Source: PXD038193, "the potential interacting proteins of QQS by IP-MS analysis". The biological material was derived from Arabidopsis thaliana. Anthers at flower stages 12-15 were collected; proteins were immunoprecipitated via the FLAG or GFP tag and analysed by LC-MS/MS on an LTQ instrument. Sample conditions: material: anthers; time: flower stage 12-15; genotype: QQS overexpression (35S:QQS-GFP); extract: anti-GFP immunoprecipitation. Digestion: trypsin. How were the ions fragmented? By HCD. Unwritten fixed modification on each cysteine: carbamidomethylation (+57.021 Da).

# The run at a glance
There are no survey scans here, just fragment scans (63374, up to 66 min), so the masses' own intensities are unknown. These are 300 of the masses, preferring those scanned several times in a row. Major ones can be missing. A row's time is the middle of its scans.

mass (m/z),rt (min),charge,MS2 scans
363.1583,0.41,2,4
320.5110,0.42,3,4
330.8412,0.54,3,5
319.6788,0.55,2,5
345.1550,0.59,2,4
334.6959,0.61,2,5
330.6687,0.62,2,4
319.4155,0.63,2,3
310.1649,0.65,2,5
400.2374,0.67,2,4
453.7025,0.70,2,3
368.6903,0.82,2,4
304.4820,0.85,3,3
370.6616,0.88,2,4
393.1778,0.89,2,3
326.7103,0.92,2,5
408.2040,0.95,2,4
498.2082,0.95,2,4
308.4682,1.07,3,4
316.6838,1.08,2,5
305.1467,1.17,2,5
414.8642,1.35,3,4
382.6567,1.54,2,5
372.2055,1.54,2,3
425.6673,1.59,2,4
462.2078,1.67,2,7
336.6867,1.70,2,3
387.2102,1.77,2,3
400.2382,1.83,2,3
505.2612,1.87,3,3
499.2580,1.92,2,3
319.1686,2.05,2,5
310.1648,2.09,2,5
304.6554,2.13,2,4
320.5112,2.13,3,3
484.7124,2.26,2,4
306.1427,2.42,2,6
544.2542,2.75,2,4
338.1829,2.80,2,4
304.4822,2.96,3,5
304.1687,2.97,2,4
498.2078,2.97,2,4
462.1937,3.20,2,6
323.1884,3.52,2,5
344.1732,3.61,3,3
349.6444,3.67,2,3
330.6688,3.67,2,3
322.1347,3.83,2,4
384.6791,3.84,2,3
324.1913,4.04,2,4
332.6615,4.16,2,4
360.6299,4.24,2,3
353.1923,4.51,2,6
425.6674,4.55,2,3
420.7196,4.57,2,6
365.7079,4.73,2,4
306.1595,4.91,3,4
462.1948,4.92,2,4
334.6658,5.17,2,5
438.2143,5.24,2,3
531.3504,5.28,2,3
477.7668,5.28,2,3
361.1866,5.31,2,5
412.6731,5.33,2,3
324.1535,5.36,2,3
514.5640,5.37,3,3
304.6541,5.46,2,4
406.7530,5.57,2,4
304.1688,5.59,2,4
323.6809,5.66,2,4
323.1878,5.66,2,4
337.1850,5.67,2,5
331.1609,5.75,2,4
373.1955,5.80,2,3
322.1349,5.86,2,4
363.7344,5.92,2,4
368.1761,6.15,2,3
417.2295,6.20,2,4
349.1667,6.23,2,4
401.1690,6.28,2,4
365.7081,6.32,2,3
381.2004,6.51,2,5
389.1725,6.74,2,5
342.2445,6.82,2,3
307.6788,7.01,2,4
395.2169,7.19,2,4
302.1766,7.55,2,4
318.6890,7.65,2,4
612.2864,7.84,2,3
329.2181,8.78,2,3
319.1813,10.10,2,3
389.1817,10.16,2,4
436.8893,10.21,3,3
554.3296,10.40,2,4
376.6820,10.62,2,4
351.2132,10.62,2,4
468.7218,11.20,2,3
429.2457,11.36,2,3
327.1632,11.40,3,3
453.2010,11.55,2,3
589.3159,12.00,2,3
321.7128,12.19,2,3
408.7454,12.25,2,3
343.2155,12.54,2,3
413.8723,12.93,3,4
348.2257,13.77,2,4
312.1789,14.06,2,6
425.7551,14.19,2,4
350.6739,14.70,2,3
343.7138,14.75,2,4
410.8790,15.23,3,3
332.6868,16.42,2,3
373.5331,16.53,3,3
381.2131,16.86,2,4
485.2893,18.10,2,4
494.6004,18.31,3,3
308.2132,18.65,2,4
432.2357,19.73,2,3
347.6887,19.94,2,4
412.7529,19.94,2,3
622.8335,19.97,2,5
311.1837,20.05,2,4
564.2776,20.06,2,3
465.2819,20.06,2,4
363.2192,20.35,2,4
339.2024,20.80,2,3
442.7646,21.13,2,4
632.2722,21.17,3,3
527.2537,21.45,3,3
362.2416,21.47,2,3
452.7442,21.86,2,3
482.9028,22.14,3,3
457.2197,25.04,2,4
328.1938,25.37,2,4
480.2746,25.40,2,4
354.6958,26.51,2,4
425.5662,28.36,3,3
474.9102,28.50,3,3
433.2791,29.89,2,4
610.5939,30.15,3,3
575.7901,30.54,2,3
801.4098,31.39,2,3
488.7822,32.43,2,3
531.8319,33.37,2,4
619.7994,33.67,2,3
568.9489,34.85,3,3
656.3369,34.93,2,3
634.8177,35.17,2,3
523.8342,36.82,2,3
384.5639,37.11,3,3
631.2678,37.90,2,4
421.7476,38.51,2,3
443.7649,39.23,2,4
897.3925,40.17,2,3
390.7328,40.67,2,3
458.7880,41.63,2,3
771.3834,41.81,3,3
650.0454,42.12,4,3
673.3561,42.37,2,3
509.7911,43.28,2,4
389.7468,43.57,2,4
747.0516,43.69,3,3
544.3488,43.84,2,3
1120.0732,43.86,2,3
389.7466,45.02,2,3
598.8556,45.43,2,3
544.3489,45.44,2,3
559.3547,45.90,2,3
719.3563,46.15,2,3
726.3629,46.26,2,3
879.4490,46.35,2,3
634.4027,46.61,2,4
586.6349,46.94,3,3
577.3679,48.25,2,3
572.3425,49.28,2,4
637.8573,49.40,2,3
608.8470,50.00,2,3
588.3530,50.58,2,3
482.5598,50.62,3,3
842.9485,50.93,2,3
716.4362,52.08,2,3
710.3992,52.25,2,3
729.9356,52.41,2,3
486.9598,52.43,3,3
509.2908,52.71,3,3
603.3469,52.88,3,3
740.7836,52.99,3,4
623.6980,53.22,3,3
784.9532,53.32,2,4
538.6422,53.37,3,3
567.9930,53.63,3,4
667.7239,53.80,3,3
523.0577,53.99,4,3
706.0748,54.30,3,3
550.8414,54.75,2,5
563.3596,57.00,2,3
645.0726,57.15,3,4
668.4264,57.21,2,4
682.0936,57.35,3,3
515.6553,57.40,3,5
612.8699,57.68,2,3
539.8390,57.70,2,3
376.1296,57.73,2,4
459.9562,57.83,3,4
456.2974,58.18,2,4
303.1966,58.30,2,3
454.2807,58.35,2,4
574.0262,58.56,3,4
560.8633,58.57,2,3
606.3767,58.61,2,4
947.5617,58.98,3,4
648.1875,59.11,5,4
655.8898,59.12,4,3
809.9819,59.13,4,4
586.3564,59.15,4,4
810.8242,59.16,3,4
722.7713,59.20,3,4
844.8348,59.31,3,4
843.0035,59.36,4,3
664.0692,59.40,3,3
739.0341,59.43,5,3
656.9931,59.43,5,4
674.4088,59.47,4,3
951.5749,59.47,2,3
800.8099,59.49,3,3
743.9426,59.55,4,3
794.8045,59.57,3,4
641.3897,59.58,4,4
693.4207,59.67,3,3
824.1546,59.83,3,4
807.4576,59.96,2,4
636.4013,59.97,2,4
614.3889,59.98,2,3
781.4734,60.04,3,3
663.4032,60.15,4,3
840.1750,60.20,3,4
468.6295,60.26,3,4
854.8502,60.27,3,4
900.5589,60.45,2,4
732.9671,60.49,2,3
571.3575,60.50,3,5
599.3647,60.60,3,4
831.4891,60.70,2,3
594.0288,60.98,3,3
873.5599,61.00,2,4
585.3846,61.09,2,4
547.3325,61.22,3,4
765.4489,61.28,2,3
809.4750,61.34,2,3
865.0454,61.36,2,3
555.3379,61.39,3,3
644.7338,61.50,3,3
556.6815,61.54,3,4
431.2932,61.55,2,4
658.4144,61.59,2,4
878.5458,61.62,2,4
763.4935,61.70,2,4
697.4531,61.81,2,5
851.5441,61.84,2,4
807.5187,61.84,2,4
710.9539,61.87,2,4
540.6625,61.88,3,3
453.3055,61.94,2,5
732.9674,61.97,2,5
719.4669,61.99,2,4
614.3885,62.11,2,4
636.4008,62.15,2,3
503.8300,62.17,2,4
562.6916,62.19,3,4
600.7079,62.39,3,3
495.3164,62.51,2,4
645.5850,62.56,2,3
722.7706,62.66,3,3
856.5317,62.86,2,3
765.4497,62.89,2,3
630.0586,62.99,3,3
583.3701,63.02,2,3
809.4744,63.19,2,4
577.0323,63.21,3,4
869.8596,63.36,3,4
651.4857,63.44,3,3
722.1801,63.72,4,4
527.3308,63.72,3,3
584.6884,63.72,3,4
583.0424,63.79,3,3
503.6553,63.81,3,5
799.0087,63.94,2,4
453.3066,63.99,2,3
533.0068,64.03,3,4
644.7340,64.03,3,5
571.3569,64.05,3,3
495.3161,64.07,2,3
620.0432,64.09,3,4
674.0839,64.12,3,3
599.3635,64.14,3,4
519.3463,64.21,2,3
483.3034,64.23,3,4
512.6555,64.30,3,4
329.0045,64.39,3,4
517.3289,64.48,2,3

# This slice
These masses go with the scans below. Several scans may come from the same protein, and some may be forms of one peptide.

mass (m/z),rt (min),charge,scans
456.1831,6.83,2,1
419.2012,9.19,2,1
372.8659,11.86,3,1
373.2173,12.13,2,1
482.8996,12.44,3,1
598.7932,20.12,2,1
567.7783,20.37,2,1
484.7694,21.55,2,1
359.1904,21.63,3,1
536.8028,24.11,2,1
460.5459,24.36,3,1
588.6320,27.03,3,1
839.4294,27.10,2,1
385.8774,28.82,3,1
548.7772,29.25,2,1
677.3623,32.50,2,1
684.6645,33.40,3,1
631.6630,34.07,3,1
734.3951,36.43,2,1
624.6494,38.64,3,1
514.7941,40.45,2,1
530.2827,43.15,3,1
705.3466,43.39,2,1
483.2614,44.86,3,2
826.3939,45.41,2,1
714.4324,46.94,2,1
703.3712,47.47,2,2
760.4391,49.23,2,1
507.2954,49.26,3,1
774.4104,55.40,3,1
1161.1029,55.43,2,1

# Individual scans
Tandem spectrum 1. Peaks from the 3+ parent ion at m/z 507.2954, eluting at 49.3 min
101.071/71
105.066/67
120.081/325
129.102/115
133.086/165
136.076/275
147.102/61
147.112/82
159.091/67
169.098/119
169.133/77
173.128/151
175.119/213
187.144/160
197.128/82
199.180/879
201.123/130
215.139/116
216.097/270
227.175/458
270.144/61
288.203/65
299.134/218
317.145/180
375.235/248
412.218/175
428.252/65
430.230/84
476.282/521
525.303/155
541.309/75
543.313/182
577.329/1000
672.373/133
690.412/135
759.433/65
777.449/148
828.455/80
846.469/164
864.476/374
Likeliest peptide: LISQTISSLTTSLR (0.99)
Explained peaks: {"577.33": "y5+", "199.18": "a2+", "476.28": "y4+", "227.18": "b2+", "864.48": "y8+", "216.10": "int. SQ", "375.24": "y3+", "299.13": "int. SQT-H2O", "175.12": "y1+", "543.31": "b5+", "317.15": "int. SQT", "846.47": "y8-H2O+", "187.14": "int. TI-CO", "525.30": "b5-H2O+", "173.13": "int. IS-CO", "777.45": "y7+", "690.41": "y6+", "201.12": "int. IS", "215.14": "int. TI", "430.23": "int. ISQT", "197.13": "int. TI-H2O", "101.07": "imm. Q", "288.20": "y2+", "759.43": "y7-H2O+"}

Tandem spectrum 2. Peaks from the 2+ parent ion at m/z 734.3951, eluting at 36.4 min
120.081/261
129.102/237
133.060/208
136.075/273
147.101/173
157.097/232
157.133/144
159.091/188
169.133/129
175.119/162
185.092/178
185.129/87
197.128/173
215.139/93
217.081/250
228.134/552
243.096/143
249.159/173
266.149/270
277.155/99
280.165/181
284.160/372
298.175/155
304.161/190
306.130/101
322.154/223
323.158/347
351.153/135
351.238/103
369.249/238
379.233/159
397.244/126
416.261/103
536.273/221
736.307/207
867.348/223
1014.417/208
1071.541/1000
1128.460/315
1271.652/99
Likeliest peptide: VPSIPENVTDQIR (0.90)
Explained peaks: {"1071.54": "y9+", "284.16": "b3+", "266.15": "b3-H2O+", "369.25": "a4+", "536.27": "y9++", "280.17": "int. PSI-H2O", "197.13": "b2+", "175.12": "y1+", "379.23": "b4-H2O+", "298.18": "int. PSI", "169.13": "a2+", "397.24": "b4+", "416.26": "y3+", "1271.65": "y11+"}
Probably co-isolated: GVAINFMTSEDER/2 at m/z 734.84, with b2+ 157.10, b3+ 228.13, y2+ 304.16, y6+ 736.31, y7+ 867.35, y8+ 1014.42, y9+ 1128.46

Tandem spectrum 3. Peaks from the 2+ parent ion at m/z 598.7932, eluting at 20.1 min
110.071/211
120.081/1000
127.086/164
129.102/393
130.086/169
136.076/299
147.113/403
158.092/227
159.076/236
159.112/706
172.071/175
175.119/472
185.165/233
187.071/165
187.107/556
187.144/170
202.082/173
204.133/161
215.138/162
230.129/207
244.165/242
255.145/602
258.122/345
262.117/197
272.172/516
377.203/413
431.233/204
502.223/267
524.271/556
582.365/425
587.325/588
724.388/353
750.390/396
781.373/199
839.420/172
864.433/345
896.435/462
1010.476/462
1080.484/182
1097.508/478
Likeliest peptide: VSNGDSIFTEK (0.99)
Explained peaks: {"120.08": "imm. F", "159.11": "a2+", "187.11": "b2+", "524.27": "y4+", "1097.51": "y10+", "896.44": "y8+", "1010.48": "y9+", "377.20": "y3+", "147.11": "y1+", "129.10": "y1-H2O+", "724.39": "y6+", "1080.48": "y10-NH3+", "172.07": "int. NG", "202.08": "int. SN", "839.42": "y7+", "130.09": "y1-NH3+"}

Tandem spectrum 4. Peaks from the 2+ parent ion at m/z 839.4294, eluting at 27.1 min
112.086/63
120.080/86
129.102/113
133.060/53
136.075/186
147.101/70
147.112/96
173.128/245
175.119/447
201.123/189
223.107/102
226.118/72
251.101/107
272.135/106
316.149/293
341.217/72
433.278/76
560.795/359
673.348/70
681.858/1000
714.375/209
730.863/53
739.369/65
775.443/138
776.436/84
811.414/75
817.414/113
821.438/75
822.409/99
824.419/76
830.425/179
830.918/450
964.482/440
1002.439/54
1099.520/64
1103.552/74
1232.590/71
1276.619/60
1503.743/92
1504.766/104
Likeliest peptide: SLDIERPTYSNLNR (0.90)
Explained peaks: {"681.86": "y11++", "830.92": "prec-NH3++", "175.12": "y1+", "964.48": "y8+", "560.80": "y9++", "316.15": "b3+", "173.13": "a2+", "714.38": "b6+", "201.12": "b2+", "136.08": "imm. Y", "830.43": "prec-H2O++", "251.10": "int. YS", "272.14": "y2-NH3+", "223.11": "int. YS-CO", "1503.74": "b13+", "1103.55": "y9-NH3+", "1232.59": "y10-NH3+", "673.35": "y11-NH3++", "739.37": "y12++", "112.09": "imm. R-NH3", "1276.62": "b11+", "730.86": "y12-NH3++"}

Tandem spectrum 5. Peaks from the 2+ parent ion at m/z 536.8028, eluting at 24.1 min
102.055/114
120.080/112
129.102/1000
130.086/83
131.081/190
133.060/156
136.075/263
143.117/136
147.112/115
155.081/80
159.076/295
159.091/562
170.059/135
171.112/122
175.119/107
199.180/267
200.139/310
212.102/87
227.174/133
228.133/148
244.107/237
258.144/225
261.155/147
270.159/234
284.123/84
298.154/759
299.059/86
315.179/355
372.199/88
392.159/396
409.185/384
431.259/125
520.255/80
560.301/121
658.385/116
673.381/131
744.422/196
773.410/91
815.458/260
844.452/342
Likeliest peptide: SAVAAIEGINK (0.99)
Explained peaks: {"129.10": "y1-H2O+", "159.08": "b2+", "815.46": "y8+", "258.14": "b3+", "744.42": "y7+", "131.08": "a2+", "261.16": "y2+", "673.38": "y6+", "431.26": "y4+", "560.30": "y5+", "147.11": "y1+", "102.06": "imm. E", "130.09": "y1-NH3+"}

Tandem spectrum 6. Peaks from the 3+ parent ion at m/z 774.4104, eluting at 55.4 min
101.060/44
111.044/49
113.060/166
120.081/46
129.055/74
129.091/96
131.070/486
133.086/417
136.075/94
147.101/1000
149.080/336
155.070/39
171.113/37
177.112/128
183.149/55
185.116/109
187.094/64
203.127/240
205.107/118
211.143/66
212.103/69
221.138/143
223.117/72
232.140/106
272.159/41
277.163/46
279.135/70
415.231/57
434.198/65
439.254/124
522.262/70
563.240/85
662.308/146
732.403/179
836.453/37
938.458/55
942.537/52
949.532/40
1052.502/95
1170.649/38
Likeliest peptide: NPNPVPIPLIDVNYLVESDGR (0.99)
Explained peaks: {"732.40": "b7+", "662.31": "y6+", "439.25": "int. PLID", "232.14": "y2+", "1052.50": "y9+", "136.08": "imm. Y", "563.24": "y5+", "522.26": "b5+", "212.10": "b2+", "434.20": "y4+", "938.46": "y8+", "942.54": "b9+", "1170.65": "b11+"}

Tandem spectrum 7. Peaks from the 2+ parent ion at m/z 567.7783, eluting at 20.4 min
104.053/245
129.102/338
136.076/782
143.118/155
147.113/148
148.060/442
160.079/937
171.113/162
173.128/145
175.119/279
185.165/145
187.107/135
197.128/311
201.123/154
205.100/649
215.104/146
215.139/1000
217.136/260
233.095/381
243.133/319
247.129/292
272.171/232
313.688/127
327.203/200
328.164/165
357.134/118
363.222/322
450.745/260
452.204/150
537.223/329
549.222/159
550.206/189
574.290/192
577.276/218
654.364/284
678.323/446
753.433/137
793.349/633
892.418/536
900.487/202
Likeliest peptide: EIVDTCLER (0.99)
Explained peaks: {"215.14": "a2+", "793.35": "y6+", "892.42": "y7+", "678.32": "y5+", "243.13": "b2+", "175.12": "y1+", "577.28": "y4+"}

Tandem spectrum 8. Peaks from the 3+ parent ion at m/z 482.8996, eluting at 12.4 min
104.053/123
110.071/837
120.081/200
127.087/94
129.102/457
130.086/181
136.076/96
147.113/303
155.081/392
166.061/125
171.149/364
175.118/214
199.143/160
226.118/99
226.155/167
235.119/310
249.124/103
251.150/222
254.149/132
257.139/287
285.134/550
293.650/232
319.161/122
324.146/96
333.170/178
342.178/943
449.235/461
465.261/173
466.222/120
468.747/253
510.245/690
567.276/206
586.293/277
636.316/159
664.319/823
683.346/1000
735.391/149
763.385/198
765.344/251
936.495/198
Likeliest peptide: EKHQDEITFGDK (0.90)
Explained peaks: {"110.07": "imm. H", "129.10": "y1-H2O+", "147.11": "y1+", "567.28": "y5+", "120.08": "imm. F", "130.09": "y1-NH3+", "319.16": "y3+", "466.22": "y4+"}

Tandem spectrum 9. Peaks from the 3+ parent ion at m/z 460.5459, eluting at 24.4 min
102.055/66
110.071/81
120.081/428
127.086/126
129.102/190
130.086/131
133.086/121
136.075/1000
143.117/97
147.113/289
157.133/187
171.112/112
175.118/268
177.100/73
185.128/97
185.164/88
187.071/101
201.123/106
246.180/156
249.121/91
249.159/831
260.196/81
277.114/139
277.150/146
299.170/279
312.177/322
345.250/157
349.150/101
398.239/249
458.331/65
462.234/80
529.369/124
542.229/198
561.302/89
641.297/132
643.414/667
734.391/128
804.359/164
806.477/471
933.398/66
Likeliest peptide: IGEFEYVDDHR (0.99)
Explained peaks: {"136.08": "imm. Y", "120.08": "imm. F", "312.18": "y2+", "175.12": "y1+", "542.23": "y4+", "804.36": "y6+", "641.30": "y5+", "171.11": "b2+", "143.12": "a2+", "110.07": "imm. H", "102.06": "imm. E", "933.40": "y7+"}

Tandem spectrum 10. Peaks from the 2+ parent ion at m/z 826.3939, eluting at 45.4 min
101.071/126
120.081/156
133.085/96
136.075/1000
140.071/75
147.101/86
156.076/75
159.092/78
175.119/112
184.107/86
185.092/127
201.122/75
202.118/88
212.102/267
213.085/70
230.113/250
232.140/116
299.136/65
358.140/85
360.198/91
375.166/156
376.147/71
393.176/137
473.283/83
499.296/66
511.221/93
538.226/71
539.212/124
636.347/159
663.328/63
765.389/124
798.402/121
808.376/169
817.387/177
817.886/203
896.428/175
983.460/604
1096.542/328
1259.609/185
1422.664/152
Likeliest peptide: QTYYLSMEYLQGR (0.99)
Explained peaks: {"136.08": "imm. Y", "983.46": "y8+", "1096.54": "y9+", "212.10": "b2-H2O+", "230.11": "b2+", "817.89": "prec-H2O++ isotope", "1259.61": "y10+", "817.39": "prec-H2O++", "896.43": "y7+", "636.35": "y5+", "375.17": "b3-H2O+", "1422.66": "y11+", "393.18": "b3+", "101.07": "a1+", "539.21": "b4-NH3+", "765.39": "y6+", "232.14": "y2+", "175.12": "y1+", "360.20": "y3+", "202.12": "a2+", "473.28": "y4+", "201.12": "int. LS", "376.15": "b3-NH3+", "538.23": "b4-H2O+", "213.09": "b2-NH3+"}

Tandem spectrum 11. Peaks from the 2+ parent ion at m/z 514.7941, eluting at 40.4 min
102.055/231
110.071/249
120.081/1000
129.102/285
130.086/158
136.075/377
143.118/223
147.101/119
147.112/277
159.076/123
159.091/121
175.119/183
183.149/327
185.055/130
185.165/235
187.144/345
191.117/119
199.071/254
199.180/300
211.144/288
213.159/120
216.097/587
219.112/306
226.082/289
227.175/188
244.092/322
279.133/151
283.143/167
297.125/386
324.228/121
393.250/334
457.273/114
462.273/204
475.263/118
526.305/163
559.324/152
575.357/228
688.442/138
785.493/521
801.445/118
Likeliest peptide: NEPLIMALK (0.99)
Explained peaks: {"216.10": "a2+", "785.49": "y7+", "393.25": "y7++", "244.09": "b2+", "226.08": "b2-H2O+", "129.10": "y1-H2O+", "147.11": "y1+", "102.06": "imm. E", "575.36": "y5+", "462.27": "y4+", "526.31": "int. PLIMA", "130.09": "y1-NH3+", "688.44": "y6+", "324.23": "int. PLI"}

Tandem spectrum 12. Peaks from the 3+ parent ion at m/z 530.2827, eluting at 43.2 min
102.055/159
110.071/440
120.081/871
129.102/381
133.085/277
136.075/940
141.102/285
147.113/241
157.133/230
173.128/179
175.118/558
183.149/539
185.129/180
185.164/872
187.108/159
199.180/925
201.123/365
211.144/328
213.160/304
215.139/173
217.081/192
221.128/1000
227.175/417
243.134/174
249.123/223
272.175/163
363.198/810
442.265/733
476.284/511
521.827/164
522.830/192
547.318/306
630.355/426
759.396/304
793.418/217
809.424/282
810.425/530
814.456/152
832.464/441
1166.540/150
Likeliest peptide: VIPIFNENDAISTR (0.90)
Explained peaks: {"185.16": "a2+", "120.08": "imm. F", "363.20": "y3+", "175.12": "y1+", "476.28": "y4+", "547.32": "y5+", "213.16": "b2+", "102.06": "imm. E", "1166.54": "y10+"}

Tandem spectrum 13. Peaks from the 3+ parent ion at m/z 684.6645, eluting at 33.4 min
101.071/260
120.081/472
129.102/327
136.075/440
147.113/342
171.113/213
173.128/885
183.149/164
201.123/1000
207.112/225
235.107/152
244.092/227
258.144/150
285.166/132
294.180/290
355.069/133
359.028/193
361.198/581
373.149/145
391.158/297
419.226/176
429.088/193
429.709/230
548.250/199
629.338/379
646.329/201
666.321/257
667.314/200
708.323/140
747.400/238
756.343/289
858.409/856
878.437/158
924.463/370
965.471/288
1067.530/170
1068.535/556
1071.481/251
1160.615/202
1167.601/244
Likeliest peptide: QRPVCDPAGNVPDAVDWR (0.90)
Explained peaks: {"858.41": "y7+", "361.20": "y2+", "756.34": "b6+", "101.07": "a1+", "429.71": "y7++", "646.33": "y5+", "548.25": "b10++", "285.17": "b2+"}

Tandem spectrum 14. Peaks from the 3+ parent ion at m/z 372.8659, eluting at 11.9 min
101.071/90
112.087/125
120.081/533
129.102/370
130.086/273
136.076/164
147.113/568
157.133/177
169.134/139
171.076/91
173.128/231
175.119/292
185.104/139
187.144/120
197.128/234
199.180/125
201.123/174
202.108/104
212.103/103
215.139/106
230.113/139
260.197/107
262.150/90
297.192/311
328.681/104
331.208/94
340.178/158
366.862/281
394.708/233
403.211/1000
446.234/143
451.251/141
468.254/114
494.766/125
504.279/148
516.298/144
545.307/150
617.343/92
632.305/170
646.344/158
Likeliest peptide: QSLRPDCIK (0.99)
Explained peaks: {"147.11": "y1+", "129.10": "y1-H2O+", "366.86": "prec-H2O+++", "130.09": "y1-NH3+", "394.71": "y6++", "632.31": "y5+", "340.18": "b6-H2O++", "451.25": "y7++", "494.77": "y8++", "112.09": "imm. R-NH3", "468.25": "b4-NH3+", "260.20": "y2+", "101.07": "a1+"}

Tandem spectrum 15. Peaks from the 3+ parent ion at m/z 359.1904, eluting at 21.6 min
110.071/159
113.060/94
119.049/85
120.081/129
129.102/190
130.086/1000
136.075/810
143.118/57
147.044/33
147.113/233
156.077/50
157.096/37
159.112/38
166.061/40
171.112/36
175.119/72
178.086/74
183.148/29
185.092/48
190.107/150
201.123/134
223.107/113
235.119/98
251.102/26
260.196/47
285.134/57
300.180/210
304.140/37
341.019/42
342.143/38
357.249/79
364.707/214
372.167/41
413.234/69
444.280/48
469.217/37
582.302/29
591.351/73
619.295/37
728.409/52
Likeliest peptide: YSPHFSPLK (0.99)
Explained peaks: {"130.09": "y1-NH3+", "136.08": "imm. Y", "147.11": "y1+", "364.71": "y6++", "129.10": "y1-H2O+", "110.07": "imm. H", "120.08": "imm. F", "223.11": "a2+", "235.12": "int. PH", "357.25": "y3+", "591.35": "y5+", "413.23": "y7++", "285.13": "int. HF", "728.41": "y6+", "444.28": "y4+", "185.09": "int. SP", "260.20": "y2+", "372.17": "int. HFS", "157.10": "int. SP-CO", "469.22": "int. SPHF", "251.10": "b2+"}

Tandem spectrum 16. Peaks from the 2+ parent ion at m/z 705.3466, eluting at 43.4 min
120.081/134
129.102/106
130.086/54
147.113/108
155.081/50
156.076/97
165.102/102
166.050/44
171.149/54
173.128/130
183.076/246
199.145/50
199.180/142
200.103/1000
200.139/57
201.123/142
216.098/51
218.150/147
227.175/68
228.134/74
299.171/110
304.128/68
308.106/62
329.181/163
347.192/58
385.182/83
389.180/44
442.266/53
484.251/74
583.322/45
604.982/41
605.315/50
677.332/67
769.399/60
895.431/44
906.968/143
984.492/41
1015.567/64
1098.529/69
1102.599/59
Likeliest peptide: FCSPELSDIITK (0.55)
Explained peaks: {"120.08": "imm. F", "147.11": "y1+", "129.10": "y1-H2O+", "1015.57": "y9+", "308.11": "b2+", "1102.60": "y10+", "130.09": "y1-NH3+"}

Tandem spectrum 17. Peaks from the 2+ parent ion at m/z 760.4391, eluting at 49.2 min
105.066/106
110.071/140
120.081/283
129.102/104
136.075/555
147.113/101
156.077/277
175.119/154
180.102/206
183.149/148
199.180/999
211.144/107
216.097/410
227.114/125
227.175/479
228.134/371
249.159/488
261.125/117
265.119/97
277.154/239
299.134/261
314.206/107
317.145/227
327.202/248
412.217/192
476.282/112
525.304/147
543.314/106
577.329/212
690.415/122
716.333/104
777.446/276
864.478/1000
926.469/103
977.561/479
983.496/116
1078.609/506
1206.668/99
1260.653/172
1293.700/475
Same neutral mass as scan 1, in a different charge state and at about the same time. The peaks in common include that scan's b2+, b5+, y1+, y4+, y5+, y6+, y7+ and y8+.
Likeliest peptide: LISQTISSLTTSLR (0.99)
Explained peaks: {"864.48": "y8+", "199.18": "a2+", "1078.61": "y10+", "227.18": "b2+", "977.56": "y9+", "1293.70": "y12+", "216.10": "int. SQ", "777.45": "y7+", "299.13": "int. SQT-H2O", "317.15": "int. SQT", "577.33": "y5+", "175.12": "y1+", "525.30": "b5-H2O+", "690.42": "y6+", "476.28": "y4+", "314.21": "b3+", "543.31": "b5+", "1206.67": "y11+"}

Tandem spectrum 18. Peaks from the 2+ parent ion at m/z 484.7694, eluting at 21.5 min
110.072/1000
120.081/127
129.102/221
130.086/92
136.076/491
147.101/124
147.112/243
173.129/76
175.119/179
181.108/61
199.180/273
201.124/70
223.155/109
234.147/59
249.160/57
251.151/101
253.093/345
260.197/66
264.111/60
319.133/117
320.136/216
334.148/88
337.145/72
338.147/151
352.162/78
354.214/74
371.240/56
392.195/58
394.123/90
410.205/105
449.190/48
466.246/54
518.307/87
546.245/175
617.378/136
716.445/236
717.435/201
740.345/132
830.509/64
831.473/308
Likeliest peptide: HDVVFPVR (0.99)
Explained peaks: {"110.07": "imm. H", "253.09": "b2+", "831.47": "y7+", "716.45": "y6+", "175.12": "y1+", "617.38": "y5+", "120.08": "imm. F", "334.15": "b3-H2O+", "518.31": "y4+", "352.16": "b3+", "354.21": "y3-NH3+", "371.24": "y3+"}

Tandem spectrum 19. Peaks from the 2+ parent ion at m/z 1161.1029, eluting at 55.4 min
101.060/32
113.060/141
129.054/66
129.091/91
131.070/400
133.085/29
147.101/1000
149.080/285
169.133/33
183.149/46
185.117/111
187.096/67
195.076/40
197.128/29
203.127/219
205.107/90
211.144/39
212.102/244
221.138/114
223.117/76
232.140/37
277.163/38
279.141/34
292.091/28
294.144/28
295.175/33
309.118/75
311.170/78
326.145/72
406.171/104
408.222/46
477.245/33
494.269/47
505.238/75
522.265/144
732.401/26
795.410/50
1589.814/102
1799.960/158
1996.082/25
The same neutral mass as scan 6, at another charge and at about the same time. Recurring here: scan 6's b2+, b5+, b7+ and y2+.
Likeliest peptide: NPNPVPIPLIDVNYLVESDGR (0.90)
Explained peaks: {"212.10": "b2+", "1799.96": "y16+", "522.27": "b5+", "406.17": "b4-NH3+", "1589.81": "y14+", "311.17": "int. NPV", "309.12": "b3-NH3+", "505.24": "b5-NH3+", "326.15": "b3+", "795.41": "y14++", "494.27": "a5+", "408.22": "int. PNPV", "195.08": "b2-NH3+", "232.14": "y2+", "732.40": "b7+", "1996.08": "y18+"}

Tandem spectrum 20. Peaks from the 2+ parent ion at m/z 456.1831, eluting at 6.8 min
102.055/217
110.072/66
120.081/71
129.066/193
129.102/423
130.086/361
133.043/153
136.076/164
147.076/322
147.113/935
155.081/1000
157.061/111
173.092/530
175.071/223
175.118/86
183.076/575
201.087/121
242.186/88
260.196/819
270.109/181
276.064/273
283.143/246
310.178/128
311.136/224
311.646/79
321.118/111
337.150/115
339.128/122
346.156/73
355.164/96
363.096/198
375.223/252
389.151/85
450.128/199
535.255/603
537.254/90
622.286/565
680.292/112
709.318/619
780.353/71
Likeliest peptide: ACDTDMAK (0.90)
Explained peaks: {"147.11": "y1+", "129.10": "y1-H2O+", "130.09": "y1-NH3+", "133.04": "imm. C(cam)", "680.29": "y6+"}

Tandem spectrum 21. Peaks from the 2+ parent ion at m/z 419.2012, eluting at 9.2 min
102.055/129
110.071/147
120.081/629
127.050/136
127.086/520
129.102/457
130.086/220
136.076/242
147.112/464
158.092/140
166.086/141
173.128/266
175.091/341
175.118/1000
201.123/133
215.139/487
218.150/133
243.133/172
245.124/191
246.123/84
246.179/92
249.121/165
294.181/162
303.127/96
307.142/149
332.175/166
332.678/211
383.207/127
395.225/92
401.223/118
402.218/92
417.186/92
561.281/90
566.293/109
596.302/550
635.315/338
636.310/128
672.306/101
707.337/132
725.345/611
Likeliest peptide: AMSIQCK (0.55)
Explained peaks: {"147.11": "y1+", "129.10": "y1-H2O+", "175.09": "a2+", "635.32": "y5+", "130.09": "y1-NH3+", "307.14": "y2+"}

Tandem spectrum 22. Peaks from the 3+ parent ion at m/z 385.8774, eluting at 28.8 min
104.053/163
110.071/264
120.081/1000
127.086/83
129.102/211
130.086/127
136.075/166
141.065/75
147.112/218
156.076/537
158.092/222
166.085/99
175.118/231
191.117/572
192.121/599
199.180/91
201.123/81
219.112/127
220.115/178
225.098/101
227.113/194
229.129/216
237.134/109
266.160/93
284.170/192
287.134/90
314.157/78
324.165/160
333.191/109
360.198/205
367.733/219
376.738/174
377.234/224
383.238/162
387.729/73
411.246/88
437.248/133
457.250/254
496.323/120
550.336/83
Likeliest peptide: NAMETLLVHK (0.70)
Explained peaks: {"192.12": "y3++", "110.07": "imm. H", "158.09": "a2+", "147.11": "y1+", "129.10": "y1-H2O+", "284.17": "y2+", "104.05": "imm. M", "383.24": "y3+", "130.09": "y1-NH3+", "496.32": "y4+", "266.16": "y2-H2O+", "411.25": "y7-H2O++"}

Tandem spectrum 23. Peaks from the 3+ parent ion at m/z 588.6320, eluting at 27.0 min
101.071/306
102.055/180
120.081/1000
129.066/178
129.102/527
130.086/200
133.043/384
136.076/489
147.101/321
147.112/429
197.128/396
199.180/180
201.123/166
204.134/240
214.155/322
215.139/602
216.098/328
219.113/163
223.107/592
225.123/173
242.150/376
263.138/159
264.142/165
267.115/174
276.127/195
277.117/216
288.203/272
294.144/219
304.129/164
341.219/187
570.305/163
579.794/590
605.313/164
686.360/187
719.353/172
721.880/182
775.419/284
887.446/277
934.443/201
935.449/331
Likeliest peptide: SSFADLQKPQTELDGK (0.90)
Explained peaks: {"120.08": "imm. F", "129.10": "y1-H2O+", "147.11": "y1+", "101.07": "imm. Q", "887.45": "y8+", "204.13": "y2+", "294.14": "a3+", "130.09": "y1-NH3+", "686.36": "y12++", "721.88": "y13++", "102.06": "imm. E", "304.13": "b3-H2O+"}

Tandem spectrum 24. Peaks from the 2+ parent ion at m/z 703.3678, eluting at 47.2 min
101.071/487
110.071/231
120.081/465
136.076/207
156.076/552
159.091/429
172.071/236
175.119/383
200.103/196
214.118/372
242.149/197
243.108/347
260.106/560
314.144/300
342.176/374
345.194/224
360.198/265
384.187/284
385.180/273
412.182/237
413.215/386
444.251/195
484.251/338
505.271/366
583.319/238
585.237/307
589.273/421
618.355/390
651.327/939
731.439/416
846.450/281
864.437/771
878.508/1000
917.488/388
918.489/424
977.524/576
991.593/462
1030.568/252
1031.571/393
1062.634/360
Likeliest peptide: NGSGLINVPMTFR (0.90)
Explained peaks: {"651.33": "y5+", "864.44": "y7+", "977.52": "y8+", "120.08": "imm. F", "175.12": "y1+", "412.18": "b5-NH3+", "172.07": "b2+"}

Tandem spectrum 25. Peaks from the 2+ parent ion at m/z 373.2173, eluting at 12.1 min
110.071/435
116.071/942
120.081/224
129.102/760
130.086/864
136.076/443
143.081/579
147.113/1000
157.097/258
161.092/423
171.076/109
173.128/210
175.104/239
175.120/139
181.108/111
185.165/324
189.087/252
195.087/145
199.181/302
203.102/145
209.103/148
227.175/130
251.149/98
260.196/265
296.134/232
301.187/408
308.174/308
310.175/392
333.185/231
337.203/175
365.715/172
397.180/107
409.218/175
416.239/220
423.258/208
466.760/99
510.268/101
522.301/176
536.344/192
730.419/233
Likeliest peptide: none found

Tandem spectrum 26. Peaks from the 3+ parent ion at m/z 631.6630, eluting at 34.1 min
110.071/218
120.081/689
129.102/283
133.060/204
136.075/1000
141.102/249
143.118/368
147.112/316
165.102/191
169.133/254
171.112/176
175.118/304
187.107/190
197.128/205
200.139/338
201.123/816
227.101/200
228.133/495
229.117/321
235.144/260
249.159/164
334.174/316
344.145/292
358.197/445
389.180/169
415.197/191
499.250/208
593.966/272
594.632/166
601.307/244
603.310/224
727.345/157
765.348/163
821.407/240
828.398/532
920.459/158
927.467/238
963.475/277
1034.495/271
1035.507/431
Likeliest peptide: IPVLGHADGICHVYVDK (0.60)
Explained peaks: {"136.08": "imm. Y", "147.11": "y1+", "129.10": "y1-H2O+", "593.97": "y16+++", "110.07": "imm. H"}

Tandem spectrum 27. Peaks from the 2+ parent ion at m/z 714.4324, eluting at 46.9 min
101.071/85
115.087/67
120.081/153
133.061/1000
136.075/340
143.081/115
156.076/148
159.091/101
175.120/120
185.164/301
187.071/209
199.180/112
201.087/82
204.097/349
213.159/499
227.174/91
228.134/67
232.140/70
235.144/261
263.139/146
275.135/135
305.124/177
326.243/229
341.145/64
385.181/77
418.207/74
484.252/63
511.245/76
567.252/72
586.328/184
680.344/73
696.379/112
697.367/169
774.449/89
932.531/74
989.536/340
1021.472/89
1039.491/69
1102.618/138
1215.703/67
Likeliest peptide: VLLLGSASQTIIGR (0.99)
Explained peaks: {"213.16": "b2+", "989.54": "y10+", "185.16": "a2+", "326.24": "b3+", "1102.62": "y11+", "175.12": "y1+", "774.45": "y7+", "101.07": "imm. Q", "232.14": "y2+", "1215.70": "y12+"}

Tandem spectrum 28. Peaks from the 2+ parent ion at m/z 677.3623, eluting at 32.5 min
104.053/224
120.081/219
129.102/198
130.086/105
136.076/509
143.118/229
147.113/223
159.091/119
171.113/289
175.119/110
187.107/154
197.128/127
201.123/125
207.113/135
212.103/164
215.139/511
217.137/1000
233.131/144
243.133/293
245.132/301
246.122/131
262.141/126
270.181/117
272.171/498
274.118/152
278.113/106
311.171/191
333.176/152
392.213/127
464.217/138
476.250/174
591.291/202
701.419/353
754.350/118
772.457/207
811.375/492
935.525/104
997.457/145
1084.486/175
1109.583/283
Likeliest peptide: MLSSYAPVISSAK (0.90)
Explained peaks: {"217.14": "a2+", "136.08": "imm. Y", "701.42": "y7+", "245.13": "b2+", "1109.58": "y11+", "104.05": "imm. M", "147.11": "y1+", "772.46": "y8+", "129.10": "y1-H2O+", "392.21": "y4+", "201.12": "y2-NH3+", "130.09": "y1-NH3+", "935.53": "y9+"}

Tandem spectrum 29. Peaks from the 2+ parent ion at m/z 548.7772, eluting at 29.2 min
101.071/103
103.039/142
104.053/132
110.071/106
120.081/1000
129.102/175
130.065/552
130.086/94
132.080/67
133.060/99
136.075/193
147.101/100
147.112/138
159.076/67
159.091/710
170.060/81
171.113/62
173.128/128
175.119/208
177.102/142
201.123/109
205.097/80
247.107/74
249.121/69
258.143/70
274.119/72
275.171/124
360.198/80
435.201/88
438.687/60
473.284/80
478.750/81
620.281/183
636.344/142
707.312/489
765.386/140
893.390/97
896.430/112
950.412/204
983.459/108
Relative to scan 10, the neutral mass is about 555.23 Da lighter. Recurring here: that scan's y1+, y3+, y4+, y5+, y6+, y7+ and y8+.
Likeliest peptide: LSMEYLQGR (0.99)
Explained peaks: {"175.12": "y1+", "136.08": "imm. Y", "636.34": "y5+", "765.39": "y6+", "104.05": "imm. M", "173.13": "a2+", "896.43": "y7+", "201.12": "b2+", "983.46": "y8+", "101.07": "imm. Q", "473.28": "y4+", "360.20": "y3+"}

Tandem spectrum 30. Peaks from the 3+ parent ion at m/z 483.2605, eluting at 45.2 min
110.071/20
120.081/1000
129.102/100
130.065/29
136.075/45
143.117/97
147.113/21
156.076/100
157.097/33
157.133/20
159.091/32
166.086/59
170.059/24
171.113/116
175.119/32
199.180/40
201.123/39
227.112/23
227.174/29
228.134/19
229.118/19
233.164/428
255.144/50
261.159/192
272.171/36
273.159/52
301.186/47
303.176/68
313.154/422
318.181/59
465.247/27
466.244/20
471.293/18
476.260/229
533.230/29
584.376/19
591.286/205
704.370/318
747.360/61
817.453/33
Likeliest peptide: GVAINFVTLDDQR (0.90)
Explained peaks: {"120.08": "imm. F", "129.10": "a2+", "303.18": "y2+", "747.36": "y6+", "157.10": "b2+", "175.12": "y1+", "533.23": "y4+", "228.13": "b3+"}

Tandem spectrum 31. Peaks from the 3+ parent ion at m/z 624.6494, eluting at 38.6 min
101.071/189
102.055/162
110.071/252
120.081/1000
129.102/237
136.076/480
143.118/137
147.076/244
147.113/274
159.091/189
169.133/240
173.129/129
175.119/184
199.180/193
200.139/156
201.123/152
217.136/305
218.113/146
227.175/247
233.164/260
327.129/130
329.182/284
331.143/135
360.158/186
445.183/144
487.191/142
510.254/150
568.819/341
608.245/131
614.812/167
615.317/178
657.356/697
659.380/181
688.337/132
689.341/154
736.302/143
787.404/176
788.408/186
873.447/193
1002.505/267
Likeliest peptide: CGINYQPPSVVPGGDLAK (0.90)
Explained peaks: {"657.36": "y7+", "136.08": "imm. Y", "568.82": "y12++", "329.18": "y7++", "147.11": "y1+", "129.10": "y1-H2O+", "101.07": "imm. Q", "200.14": "y2-H2O+", "201.12": "y2-NH3+", "445.18": "b4+", "736.30": "b6+", "331.14": "b3+", "608.25": "b5+", "327.13": "int. PGGD"}

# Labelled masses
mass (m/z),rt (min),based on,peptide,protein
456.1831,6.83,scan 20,ACDTDMAK,P5CSA
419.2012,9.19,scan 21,AMSIQCK (uncertain),"At2g23090, if the peptide is right"
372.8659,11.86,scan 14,QSLRPDCIK,TIF4A-2
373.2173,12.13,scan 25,unassigned,-
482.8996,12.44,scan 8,EKHQDEITFGDK,P5CSA
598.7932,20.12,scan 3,VSNGDSIFTEK,RPL21M
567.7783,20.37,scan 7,EIVDTCLER,TUBA1
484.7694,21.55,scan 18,HDVVFPVR,PHS2
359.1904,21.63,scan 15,YSPHFSPLK,PHS2
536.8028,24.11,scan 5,SAVAAIEGINK,Uncharacterized protein (A0A654E8A8)
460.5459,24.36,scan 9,IGEFEYVDDHR,RPS15AA (or a close relative)
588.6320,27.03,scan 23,SSFADLQKPQTELDGK,P5CSA
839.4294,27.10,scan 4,SLDIERPTYSNLNR,TUBA1
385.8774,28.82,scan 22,NAMETLLVHK (uncertain),"P5CSA (or a close relative), if the peptide is right"
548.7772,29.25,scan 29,LSMEYLQGR,PHS2
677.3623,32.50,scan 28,MLSSYAPVISSAK,TUBA1
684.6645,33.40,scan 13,QRPVCDPAGNVPDAVDWR,Uncharacterized protein (A0A654E8A8)
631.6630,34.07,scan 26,IPVLGHADGICHVYVDK (uncertain),"P5CSA (or a close relative), if the peptide is right"
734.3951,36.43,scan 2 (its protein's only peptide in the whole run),VPSIPENVTDQIR,TFB2 (rests on one peptide)
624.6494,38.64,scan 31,CGINYQPPSVVPGGDLAK,TUBA1
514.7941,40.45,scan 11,NEPLIMALK,Nicalin (A0A654FDL4)
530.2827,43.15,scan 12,VIPIFNENDAISTR,P5CSA
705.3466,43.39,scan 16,FCSPELSDIITK (uncertain),"PHS2, if the peptide is right"
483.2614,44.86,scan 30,GVAINFVTLDDQR,TIF4A-2
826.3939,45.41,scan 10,QTYYLSMEYLQGR,PHS2
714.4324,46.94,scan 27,VLLLGSASQTIIGR,RPL21M
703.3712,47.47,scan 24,NGSGLINVPMTFR,hypothetical protein (A0A7G2EKA0)
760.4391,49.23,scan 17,LISQTISSLTTSLR,TUBA1
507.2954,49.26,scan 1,LISQTISSLTTSLR,TUBA1
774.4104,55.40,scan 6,NPNPVPIPLIDVNYLVESDGR,hypothetical protein (A0A7G2EKA0)
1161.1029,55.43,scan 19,NPNPVPIPLIDVNYLVESDGR,hypothetical protein (A0A7G2EKA0)

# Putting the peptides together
- Scans 1, 4, 7, 17, 28 and 31: 5 peptides of Tubulin alpha-1 chain (TUBA1, P11139). These scans cover residues 113-121, 216-243, 268-280 and 353-370 of its 450 residues.
- Scans 3 and 27: 2 peptides of Large ribosomal subunit protein bL21m (RPL21M, Q8L9A0). These scans cover residues 153-163 and 178-191 of its 270 residues.
- Scans 5 and 13: 2 peptides of Uncharacterized protein (At1g06260, A0A654E8A8). These scans cover residues 117-134 and 155-165 of its 343 residues.
- Scans 6, 19 and 24: 2 peptides of hypothetical protein (AT9943_LOCUS9383, A0A7G2EKA0). These scans cover residues 93-113 and 255-267 of its 335 residues.
- Scans 8, 12, 20 and 23: 4 peptides of Delta-1-pyrroline-5-carboxylate synthase A (P5CSA, P54887). These scans cover residues 78-93, 149-162, 220-231 and 522-529 of its 717 residues. Scans 22 and 26 may belong here too.
- Scans 10, 15, 18 and 29: 4 peptides of Alpha-glucan phosphorylase 2, cytosolic (PHS2, Q9SD76). These scans cover residues 40-48, 84-96 and 197-204 of its 841 residues. Scan 16 may belong here too.
- Scans 14 and 30: 2 peptides of Eukaryotic initiation factor 4A-2 (TIF4A-2, P41377). These scans cover residues 175-183 and 376-388 of its 412 residues.